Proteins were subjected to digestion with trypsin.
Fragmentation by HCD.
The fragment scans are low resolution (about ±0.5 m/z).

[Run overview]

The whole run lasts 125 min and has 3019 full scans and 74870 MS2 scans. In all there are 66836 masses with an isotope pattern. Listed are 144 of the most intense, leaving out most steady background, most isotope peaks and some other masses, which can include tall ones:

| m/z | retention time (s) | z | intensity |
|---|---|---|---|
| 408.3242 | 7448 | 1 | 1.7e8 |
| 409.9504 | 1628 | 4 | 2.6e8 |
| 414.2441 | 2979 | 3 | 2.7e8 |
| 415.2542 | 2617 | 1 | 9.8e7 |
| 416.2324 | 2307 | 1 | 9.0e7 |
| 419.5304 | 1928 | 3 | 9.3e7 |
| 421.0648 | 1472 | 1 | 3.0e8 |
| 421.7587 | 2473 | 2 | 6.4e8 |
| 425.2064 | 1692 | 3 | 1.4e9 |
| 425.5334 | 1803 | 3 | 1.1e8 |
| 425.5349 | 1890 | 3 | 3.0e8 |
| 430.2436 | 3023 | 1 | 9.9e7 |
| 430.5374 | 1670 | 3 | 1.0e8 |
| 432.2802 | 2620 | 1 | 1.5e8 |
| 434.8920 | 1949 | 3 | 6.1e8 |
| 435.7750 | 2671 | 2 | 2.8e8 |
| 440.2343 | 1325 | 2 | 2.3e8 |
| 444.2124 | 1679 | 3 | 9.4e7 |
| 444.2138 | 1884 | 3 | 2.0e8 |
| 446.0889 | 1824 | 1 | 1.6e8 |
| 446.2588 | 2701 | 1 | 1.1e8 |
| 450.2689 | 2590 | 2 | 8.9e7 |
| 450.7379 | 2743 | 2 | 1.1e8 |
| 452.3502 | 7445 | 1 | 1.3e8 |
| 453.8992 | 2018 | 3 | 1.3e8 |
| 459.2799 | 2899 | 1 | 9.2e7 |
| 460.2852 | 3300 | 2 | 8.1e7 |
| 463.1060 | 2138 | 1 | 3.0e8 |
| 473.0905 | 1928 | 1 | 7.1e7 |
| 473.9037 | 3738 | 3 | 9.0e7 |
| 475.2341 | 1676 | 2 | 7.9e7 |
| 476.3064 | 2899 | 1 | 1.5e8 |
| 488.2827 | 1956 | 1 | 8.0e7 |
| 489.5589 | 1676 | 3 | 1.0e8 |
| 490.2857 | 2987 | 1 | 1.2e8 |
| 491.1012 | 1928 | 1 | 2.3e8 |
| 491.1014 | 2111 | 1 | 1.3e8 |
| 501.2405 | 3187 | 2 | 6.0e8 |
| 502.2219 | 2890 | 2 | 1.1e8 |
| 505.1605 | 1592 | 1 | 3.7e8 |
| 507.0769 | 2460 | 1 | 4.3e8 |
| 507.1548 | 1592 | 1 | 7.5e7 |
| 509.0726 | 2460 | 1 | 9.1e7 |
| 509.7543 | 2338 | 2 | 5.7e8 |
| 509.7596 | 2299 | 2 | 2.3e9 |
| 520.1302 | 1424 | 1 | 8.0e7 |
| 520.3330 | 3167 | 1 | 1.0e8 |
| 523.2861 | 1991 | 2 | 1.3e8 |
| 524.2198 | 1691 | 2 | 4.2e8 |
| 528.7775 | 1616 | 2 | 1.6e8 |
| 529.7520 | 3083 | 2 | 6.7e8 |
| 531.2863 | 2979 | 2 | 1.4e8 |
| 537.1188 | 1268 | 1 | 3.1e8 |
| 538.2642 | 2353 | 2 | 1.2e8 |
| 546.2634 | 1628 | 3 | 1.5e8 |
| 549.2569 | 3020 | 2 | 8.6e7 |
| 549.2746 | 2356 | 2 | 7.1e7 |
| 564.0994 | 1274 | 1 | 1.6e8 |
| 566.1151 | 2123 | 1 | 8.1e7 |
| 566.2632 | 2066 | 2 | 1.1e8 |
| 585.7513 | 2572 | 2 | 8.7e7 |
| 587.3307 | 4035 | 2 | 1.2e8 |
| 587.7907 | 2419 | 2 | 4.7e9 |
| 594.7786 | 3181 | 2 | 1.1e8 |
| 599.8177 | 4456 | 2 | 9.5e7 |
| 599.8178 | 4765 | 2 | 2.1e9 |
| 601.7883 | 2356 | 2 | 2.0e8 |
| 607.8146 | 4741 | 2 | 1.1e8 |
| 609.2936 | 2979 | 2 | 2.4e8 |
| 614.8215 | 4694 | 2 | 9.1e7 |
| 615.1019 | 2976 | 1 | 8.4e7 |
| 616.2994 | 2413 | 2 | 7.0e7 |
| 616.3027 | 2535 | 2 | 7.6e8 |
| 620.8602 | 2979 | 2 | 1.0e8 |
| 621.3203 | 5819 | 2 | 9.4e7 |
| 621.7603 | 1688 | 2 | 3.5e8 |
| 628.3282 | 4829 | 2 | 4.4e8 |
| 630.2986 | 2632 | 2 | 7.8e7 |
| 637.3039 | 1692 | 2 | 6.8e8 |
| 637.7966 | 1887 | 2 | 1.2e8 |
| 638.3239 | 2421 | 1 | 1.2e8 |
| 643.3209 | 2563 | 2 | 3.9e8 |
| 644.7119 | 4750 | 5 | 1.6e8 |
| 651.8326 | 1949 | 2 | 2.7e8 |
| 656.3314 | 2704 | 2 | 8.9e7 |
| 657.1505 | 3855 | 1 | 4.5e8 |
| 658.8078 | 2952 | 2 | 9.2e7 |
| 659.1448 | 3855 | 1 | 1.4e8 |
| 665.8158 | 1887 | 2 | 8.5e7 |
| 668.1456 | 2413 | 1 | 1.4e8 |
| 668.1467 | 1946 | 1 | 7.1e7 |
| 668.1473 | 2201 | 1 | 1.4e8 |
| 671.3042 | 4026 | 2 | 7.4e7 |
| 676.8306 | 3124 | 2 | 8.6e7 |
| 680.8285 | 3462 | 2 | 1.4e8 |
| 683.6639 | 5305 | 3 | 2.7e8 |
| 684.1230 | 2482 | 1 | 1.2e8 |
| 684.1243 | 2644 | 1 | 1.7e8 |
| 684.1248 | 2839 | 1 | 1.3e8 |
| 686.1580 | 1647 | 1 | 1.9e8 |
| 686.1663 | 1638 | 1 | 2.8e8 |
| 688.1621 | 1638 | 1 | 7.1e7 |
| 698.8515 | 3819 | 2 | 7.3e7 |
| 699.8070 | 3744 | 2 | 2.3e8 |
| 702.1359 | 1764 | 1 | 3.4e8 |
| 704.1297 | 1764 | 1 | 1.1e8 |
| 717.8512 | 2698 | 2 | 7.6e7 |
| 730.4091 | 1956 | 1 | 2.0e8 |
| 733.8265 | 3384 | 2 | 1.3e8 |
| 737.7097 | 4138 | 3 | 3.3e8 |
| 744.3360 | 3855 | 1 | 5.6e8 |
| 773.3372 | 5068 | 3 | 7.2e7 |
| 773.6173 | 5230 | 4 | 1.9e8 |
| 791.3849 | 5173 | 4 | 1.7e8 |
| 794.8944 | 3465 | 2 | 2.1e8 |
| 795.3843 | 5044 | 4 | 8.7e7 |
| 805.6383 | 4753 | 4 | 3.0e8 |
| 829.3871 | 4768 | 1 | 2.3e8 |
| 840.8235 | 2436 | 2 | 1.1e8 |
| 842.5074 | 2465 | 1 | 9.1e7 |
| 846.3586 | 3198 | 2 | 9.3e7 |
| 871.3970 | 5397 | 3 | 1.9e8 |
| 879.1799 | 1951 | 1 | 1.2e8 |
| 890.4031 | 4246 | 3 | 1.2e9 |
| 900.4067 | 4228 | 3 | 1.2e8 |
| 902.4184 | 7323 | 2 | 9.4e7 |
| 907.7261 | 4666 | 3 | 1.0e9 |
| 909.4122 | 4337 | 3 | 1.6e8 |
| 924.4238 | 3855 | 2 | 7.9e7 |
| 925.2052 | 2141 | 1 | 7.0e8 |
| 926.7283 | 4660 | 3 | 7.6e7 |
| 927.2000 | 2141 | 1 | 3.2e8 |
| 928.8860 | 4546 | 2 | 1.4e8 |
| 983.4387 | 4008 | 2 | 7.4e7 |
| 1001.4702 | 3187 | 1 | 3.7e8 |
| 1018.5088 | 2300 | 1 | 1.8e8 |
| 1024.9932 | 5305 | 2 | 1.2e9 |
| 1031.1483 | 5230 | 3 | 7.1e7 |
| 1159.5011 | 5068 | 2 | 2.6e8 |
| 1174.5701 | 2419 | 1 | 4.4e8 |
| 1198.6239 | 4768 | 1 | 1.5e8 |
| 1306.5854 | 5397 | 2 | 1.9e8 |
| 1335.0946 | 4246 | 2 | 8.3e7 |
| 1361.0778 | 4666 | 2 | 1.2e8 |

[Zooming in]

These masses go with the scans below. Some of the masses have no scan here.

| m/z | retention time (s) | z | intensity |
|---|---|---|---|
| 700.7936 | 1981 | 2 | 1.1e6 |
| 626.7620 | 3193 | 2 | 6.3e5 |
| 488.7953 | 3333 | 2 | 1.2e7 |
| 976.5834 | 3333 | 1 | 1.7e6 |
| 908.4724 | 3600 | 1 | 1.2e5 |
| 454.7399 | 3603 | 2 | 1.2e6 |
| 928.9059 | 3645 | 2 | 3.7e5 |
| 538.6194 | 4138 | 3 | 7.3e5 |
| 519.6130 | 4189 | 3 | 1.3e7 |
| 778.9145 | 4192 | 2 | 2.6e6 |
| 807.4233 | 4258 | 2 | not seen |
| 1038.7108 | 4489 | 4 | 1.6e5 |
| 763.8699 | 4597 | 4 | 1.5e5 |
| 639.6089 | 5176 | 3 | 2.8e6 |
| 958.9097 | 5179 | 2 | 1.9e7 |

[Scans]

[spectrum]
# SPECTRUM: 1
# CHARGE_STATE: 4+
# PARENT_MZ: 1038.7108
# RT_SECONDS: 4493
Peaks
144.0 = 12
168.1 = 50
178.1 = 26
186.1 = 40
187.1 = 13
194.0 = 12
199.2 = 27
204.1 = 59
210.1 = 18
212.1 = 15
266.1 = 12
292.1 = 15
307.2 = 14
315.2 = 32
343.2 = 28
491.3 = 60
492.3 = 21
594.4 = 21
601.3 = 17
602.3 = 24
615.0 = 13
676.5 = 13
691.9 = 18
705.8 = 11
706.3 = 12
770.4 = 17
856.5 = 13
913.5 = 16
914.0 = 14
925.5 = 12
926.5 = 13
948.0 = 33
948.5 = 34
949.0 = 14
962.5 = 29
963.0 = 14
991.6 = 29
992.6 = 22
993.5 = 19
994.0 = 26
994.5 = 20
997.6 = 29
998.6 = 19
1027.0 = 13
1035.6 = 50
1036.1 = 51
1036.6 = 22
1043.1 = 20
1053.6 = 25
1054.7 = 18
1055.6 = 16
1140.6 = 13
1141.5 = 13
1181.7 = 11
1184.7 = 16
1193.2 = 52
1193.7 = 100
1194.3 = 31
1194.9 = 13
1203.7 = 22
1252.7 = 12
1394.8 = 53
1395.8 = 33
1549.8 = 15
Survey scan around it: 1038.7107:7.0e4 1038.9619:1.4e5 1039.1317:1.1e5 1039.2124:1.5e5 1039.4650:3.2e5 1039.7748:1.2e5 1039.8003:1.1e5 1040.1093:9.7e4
Peak identities:
mz,ion
307.2,y2 +C(+57.02)K
491.3,y4 +PS
1053.6,y9
1140.6,y10 +S
343.2,b3 +RAD
997.6,b10
601.3,y5-H2O
602.3,y5-NH3
210.1,b2-H2O
315.2,a3
856.5,a9
492.3,y4 13C
998.6,b10 13C
1054.7,y9 13C
Peptide: RADPSAQTGIC(+57.02)M(+57.02)AVEGDNC(+57.02)VFDGVIYQSGETFQPSC(+57.02)K
ID confidence: 0.15
Could also be: RADPSAQTGIC(+57.02)MAVEGDNC(+57.02)VFD(+57.02)GVIYQSGETFQPSC(+57.02)K, 0.05; RADPSAQTGIC(+57.02)MAVEGD(+57.02)NC(+57.02)VFDGVIYQSGETFQPSC(+57.02)K, 0.05
The site of the modification is ambiguous.

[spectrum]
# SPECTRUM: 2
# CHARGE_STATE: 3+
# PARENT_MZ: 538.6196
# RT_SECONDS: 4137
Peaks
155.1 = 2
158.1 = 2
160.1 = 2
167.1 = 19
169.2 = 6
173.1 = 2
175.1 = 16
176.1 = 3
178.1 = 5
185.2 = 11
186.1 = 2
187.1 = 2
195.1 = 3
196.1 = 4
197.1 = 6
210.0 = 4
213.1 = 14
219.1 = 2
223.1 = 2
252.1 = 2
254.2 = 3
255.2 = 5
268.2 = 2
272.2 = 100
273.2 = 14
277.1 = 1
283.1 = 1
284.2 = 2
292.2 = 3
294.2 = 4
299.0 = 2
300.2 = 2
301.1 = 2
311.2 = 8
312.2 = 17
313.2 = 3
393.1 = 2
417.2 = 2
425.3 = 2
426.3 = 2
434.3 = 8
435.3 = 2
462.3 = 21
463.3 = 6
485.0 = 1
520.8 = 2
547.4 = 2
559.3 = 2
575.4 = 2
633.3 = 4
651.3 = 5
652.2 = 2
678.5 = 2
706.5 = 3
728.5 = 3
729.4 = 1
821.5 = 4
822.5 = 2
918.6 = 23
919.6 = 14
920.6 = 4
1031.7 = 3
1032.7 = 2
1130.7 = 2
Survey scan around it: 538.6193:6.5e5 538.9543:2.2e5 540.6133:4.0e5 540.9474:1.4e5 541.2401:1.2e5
Peak identities:
mz,ion
175.1,y1 +R
272.2,y2 +P
728.5,y6
213.1,b2 +DP
312.2,b3 +V
254.2,y2-H2O
255.2,y2-NH3
195.1,b2-H2O
294.2,b3-H2O
185.2,a2
284.2,a3
729.4,y6 13C
Peptide: DPVIPGIH(+57.02)PFPDPR
ID confidence: 0.45
Could also be: DPVIPGIHPFPD(+57.02)PR, 0.10
The site of the modification is ambiguous.

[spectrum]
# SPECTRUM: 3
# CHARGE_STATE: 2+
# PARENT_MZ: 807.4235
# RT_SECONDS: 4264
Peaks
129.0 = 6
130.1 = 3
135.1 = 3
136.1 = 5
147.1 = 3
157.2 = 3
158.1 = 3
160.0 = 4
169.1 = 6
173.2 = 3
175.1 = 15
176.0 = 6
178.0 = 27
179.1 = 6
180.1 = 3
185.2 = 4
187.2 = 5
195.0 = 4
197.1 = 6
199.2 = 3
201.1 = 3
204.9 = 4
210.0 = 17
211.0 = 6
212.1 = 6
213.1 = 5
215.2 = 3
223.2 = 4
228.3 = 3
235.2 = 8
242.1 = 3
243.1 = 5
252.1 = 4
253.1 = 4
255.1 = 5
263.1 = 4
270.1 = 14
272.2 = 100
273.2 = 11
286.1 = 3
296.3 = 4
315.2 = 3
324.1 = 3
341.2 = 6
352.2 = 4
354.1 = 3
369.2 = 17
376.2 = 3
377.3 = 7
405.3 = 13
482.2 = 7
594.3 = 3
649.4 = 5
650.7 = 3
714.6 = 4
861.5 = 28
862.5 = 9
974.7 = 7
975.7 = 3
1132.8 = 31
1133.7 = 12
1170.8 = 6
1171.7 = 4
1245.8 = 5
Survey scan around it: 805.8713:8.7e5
Peak identities:
mz,ion
175.1,y1 +R
272.2,y2 +P
1132.8,y10
270.1,b2 +(+57.02)-DP
369.2,b3 +V
482.2,b4 +I
157.2,y1-H2O
158.1,y1-NH3
255.1,y2-NH3
252.1,b2-H2O
242.1,a2
341.2,a3
1133.7,y10 13C
Peptide: (+57.02)-DPVIPGIHPFPDPR
ID confidence: 0.25
Could also be: D(+57.02)PVIPGIHPFPDPR, 0.05
The site of the modification is ambiguous.

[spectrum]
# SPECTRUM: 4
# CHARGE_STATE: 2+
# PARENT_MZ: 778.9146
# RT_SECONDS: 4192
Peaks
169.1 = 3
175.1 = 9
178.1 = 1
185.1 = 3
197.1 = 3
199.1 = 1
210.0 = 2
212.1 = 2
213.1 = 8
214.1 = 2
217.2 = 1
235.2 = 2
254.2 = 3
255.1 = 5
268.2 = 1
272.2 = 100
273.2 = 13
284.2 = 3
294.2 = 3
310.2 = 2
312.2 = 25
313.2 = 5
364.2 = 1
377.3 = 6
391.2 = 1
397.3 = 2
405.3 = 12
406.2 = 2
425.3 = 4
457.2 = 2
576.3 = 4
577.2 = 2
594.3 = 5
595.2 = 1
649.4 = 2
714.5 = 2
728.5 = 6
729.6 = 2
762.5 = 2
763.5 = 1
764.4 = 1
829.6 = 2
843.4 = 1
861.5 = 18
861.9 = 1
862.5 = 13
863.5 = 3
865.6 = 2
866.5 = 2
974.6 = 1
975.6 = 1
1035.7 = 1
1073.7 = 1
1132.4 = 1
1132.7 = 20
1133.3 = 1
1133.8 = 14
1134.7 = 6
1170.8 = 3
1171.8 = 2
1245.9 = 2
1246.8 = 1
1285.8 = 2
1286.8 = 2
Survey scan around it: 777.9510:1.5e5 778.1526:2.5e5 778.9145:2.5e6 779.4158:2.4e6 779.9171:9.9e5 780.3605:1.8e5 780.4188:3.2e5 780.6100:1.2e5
Peak identities:
mz,ion
175.1,y1 +R
272.2,y2 +P
728.5,y6
1132.7,y10
213.1,b2 +DP
312.2,b3 +V
425.3,b4 +I
829.6,b8
1170.8,b11 +PFP
254.2,y2-H2O
255.1,y2-NH3
294.2,b3-H2O
185.1,a2
284.2,a3
397.3,a4
729.6,y6 13C
1171.8,b11 13C
Peptide: DPVIPGIHPFPDPR
ID confidence: 0.99

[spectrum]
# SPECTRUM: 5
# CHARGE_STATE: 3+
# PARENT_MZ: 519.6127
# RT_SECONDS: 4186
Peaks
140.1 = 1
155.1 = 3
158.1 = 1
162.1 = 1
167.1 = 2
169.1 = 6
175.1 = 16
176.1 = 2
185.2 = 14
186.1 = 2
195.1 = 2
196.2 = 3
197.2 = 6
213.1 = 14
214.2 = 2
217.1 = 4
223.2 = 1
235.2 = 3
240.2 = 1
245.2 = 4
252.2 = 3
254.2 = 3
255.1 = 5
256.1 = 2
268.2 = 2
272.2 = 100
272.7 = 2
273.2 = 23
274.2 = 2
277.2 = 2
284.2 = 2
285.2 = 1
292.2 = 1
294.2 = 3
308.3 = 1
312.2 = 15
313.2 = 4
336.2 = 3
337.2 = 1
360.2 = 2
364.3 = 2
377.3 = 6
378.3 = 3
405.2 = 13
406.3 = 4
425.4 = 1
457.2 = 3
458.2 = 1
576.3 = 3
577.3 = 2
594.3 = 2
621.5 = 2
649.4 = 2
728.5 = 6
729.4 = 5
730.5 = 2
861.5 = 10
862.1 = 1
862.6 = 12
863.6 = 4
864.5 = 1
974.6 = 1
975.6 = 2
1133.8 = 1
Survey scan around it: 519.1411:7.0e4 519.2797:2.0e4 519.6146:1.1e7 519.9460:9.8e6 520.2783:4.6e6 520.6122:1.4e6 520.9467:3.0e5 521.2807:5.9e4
The same neutral mass as scan 4, at another charge and at about the same time. Shared peaks include that scan's b2, b3, y1, y2 and y6.
Peak identities:
mz,ion
175.1,y1 +R
272.2,y2 +P
728.5,y6
213.1,b2 +DP
312.2,b3 +V
254.2,y2-H2O
255.1,y2-NH3
294.2,b3-H2O
185.2,a2
Peptide: DPVIPGIHPFPDPR
ID confidence: 0.90

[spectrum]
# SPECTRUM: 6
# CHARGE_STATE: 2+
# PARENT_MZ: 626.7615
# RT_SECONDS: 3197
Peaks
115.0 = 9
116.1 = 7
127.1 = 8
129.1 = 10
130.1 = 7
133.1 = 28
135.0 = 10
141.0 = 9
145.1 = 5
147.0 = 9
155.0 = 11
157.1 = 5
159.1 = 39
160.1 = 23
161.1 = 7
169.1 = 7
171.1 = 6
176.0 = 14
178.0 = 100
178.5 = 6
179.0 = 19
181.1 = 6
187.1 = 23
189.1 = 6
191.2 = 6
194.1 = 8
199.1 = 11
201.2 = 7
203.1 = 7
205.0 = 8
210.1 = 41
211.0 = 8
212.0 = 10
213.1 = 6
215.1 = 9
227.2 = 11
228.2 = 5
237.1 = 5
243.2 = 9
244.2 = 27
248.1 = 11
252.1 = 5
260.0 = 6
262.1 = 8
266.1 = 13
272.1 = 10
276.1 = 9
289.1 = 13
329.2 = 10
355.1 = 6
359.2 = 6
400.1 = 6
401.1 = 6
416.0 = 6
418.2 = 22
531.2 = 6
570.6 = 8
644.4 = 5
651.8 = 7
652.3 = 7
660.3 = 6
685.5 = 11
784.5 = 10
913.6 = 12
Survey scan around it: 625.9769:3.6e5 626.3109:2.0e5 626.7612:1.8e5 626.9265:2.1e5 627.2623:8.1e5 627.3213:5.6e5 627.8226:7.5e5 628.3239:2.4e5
Peak identities:
mz,ion
266.1,y2 +C(+57.02)S
289.1,b2 +C(+57.02)Q
418.2,b3 +E
531.2,b4 +I
644.4,b5 +L
248.1,y2-H2O
272.1,b2-NH3
400.1,b3-H2O
401.1,b3-NH3
133.1,a1
Peptide: C(+57.02)QEILEVDC(+57.02)S
ID confidence: 0.80

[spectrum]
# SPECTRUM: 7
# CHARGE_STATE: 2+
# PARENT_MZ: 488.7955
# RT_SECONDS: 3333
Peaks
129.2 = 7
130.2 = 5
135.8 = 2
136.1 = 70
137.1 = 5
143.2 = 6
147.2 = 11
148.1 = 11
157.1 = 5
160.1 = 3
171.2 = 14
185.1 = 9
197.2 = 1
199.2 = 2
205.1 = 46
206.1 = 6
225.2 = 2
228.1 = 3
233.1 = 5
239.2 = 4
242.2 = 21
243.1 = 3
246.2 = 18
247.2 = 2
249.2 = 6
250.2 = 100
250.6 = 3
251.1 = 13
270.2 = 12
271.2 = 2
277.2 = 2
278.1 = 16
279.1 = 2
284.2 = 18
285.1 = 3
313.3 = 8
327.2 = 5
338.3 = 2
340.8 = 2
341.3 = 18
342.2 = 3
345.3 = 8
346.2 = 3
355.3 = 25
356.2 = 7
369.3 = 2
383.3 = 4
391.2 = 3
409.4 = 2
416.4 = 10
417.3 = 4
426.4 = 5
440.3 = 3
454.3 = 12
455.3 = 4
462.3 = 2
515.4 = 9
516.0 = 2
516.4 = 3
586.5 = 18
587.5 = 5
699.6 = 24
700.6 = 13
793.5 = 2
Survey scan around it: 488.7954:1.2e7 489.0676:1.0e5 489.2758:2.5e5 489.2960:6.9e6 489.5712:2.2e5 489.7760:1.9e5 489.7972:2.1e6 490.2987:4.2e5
Peak identities:
mz,ion
147.2,y1 +K
246.2,y2 +V
416.4,y4 +GL
515.4,y5 +V
586.5,y6 +A
277.2,b2 +YL
391.2,b3 +N
462.3,b4 +A
129.2,y1-H2O
228.1,y2-H2O
341.3,y3-H2O
249.2,a2
417.3,y4 13C
587.5,y6 13C
Peptide: YLNAVGLVK
ID confidence: 0.99

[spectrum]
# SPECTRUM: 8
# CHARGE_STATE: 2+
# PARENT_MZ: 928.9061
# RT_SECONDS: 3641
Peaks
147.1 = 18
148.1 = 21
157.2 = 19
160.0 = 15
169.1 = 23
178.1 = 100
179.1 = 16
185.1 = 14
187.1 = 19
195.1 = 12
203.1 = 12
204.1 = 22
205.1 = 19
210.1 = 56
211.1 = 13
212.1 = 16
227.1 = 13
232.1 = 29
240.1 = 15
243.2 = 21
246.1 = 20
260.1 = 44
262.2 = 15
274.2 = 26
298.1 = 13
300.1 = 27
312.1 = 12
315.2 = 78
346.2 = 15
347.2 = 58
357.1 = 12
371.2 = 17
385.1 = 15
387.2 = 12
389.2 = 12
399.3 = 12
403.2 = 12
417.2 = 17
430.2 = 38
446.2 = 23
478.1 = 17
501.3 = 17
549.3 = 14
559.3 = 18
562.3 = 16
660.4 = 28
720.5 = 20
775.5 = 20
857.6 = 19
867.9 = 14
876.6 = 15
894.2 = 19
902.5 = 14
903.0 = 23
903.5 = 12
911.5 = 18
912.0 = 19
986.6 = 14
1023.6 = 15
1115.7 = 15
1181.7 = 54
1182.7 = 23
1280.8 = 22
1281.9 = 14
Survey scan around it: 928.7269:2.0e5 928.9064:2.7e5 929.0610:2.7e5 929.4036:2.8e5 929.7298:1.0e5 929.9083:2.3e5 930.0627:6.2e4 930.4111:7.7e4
Peak identities:
mz,ion
147.1,y1 +K
315.2,y3 +PA
430.2,y4 +D
660.4,y6 +TE
775.5,y7 +D
876.6,y8 +T
1023.6,y9 +F
1181.7,y11 +GT
1280.8,y12 +V
260.1,b2 +VC(+57.02)
446.2,b4 +AD
298.1,y3-NH3
232.1,a2
549.3,a5
559.3,y5 or b5-H2O
1182.7,y11 13C
1281.9,y12 13C
Peptide: VC(+57.02)ADMVGTFTDTEDPAK
ID confidence: 0.99

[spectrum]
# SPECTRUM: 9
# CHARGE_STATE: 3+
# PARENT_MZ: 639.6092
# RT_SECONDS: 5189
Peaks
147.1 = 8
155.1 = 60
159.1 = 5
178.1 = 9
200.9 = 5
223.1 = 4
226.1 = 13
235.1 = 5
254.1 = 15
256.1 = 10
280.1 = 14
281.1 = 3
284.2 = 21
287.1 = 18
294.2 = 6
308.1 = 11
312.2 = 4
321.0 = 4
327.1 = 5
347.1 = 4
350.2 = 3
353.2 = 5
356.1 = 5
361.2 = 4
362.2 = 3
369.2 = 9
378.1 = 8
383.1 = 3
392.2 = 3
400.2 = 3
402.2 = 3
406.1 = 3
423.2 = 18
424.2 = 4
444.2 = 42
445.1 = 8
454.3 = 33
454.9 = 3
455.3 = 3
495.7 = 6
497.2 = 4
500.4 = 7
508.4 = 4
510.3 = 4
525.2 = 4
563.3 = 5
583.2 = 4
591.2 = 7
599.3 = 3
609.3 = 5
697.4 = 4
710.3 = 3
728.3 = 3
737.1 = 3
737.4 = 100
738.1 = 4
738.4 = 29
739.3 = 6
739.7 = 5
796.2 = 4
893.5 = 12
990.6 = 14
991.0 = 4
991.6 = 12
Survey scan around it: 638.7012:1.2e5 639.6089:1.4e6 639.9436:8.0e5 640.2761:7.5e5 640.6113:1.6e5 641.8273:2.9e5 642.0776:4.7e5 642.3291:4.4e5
Peak identities:
mz,ion
147.1,y1 +K
294.2,y2 +F
454.3,y3 +C(+57.02)
737.4,y5 +PW
369.2,y5^2
893.5,y7 +GV
990.6,y8 +P
495.7,y8^2
378.1,b3 +GC(+57.02)C(+57.02)
525.2,b4 +F
350.2,a3
159.1,imm. W
Peptide: GC(+57.02)C(+57.02)FDSSIPGVPWC(+57.02)FK
ID confidence: 0.99

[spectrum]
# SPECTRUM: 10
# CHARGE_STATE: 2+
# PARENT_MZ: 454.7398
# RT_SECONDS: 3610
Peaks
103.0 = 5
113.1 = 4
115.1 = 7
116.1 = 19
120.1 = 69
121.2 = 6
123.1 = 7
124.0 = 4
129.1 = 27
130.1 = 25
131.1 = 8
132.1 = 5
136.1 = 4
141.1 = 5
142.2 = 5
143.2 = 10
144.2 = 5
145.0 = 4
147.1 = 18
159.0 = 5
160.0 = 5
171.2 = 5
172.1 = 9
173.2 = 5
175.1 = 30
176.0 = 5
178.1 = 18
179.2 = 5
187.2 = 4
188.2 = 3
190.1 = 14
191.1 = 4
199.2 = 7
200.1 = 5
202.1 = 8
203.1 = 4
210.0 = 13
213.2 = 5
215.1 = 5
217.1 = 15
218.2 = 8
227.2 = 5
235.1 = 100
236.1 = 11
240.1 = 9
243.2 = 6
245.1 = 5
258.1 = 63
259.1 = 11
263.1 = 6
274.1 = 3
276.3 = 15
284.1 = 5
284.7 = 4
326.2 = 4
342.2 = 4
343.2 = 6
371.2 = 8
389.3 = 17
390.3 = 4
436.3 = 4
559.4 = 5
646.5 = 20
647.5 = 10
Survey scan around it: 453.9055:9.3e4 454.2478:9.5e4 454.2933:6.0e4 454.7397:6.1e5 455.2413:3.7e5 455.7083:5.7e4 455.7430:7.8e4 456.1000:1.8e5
Peak identities:
mz,ion
147.1,y1 +K
276.3,y2 +E
389.3,y3 +L
559.4,y5 +GL
646.5,y6 +S
263.1,b2 +DF
129.1,y1-H2O
258.1,y2-H2O
245.1,b2-H2O
235.1,a2
120.1,imm. F
390.3,y3 13C
647.5,y6 13C
Peptide: DFSGLLEK
ID confidence: 0.99

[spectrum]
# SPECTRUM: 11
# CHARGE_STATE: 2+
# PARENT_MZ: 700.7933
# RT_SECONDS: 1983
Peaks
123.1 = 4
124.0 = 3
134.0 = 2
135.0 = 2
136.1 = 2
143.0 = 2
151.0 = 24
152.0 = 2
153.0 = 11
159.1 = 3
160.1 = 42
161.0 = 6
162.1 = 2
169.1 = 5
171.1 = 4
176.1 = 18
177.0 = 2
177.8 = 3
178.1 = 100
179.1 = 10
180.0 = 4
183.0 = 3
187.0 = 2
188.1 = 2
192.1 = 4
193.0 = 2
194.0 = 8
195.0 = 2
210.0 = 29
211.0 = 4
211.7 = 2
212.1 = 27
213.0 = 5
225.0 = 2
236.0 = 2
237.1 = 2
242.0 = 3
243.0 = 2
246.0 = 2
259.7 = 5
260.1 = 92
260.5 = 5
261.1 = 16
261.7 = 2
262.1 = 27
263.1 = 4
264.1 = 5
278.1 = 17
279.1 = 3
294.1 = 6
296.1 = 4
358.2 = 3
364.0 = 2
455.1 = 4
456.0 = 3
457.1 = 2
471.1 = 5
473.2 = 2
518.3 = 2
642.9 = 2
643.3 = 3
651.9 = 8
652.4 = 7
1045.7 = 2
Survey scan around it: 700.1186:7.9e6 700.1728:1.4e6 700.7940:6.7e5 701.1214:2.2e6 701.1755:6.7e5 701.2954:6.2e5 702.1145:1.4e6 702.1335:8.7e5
Peak identities:
mz,ion
358.2,y4
518.3,y5 +C(+57.02)
136.1,imm. Y
Peptide: EETYTC(+57.02)VC(+57.02)PGGK
ID confidence: 0.30

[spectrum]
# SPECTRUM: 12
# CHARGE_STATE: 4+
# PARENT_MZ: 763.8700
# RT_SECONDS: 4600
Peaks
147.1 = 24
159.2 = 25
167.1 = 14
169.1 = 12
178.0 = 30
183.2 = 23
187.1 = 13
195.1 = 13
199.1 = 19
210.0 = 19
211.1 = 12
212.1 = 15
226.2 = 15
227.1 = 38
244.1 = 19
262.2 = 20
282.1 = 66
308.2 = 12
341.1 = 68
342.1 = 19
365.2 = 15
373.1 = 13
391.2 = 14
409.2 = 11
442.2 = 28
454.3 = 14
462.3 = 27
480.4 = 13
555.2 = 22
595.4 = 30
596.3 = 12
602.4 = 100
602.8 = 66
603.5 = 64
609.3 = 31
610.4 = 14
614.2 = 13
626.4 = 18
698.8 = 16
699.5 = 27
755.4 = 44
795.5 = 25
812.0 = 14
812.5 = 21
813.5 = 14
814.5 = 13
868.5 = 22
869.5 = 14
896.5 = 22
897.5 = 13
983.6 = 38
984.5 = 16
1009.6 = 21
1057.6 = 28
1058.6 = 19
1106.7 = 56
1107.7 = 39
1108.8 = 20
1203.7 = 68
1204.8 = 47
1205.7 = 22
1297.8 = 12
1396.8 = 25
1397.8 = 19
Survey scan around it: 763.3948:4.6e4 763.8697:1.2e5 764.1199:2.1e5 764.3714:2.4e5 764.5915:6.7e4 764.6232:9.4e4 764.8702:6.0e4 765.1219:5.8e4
Peak identities:
mz,ion
147.1,y1 +K
262.2,y2 +D
391.2,y3 +E
462.3,y4 +A
609.3,y5 +F
795.5,y7 +AD
896.5,y8 +T
1009.6,y9 +L
1106.7,y10 +P
1203.7,y11 +P
602.4,y11^2
282.1,b2 +SH(+57.02)
442.2,b3 +C(+57.02)
555.2,b4 +I
626.4,b5 +A
755.4,b6 +E
868.5,b7 +I
983.6,b8 +D
812.0,b14^2
610.4,y5 13C
869.5,b7 13C
897.5,y8 13C
984.5,b8 13C
1107.7,y10 13C
1204.8,y11 13C
Peptide: SH(+57.02)C(+57.02)IAEIDKDAVPENLPPLTADFAEDK
ID confidence: 0.40
Could also be: (+57.02)-SHC(+57.02)IAEIDKDAVPENLPPLTADFAEDK, 0.35
The site of the modification is ambiguous.

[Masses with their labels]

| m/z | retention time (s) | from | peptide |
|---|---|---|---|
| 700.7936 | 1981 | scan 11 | EETYTC(+57.02)VC(+57.02)PGGK (only a guess) |
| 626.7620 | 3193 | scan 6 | C(+57.02)QEILEVDC(+57.02)S (uncertain) |
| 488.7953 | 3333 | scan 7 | YLNAVGLVK |
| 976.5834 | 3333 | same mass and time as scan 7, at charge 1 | YLNAVGLVK |
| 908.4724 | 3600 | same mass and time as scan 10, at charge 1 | DFSGLLEK |
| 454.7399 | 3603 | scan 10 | DFSGLLEK |
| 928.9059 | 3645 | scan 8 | VC(+57.02)ADMVGTFTDTEDPAK |
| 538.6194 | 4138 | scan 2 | DPVIPGIH(+57.02)PFPDPR (only a guess) |
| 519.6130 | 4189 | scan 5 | DPVIPGIHPFPDPR |
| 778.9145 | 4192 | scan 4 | DPVIPGIHPFPDPR |
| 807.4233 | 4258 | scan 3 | (+57.02)-DPVIPGIHPFPDPR (only a guess) |
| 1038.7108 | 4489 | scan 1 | RADPSAQTGIC(+57.02)M(+57.02)AVEGDNC(+57.02)VFDGVIYQSGETFQPSC(+57.02)K (only a guess) |
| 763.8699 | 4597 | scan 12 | SH(+57.02)C(+57.02)IAEIDKDAVPENLPPLTADFAEDK (only a guess) |
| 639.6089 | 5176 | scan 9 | GC(+57.02)C(+57.02)FDSSIPGVPWC(+57.02)FK |
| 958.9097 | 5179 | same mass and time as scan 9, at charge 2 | GC(+57.02)C(+57.02)FDSSIPGVPWC(+57.02)FK |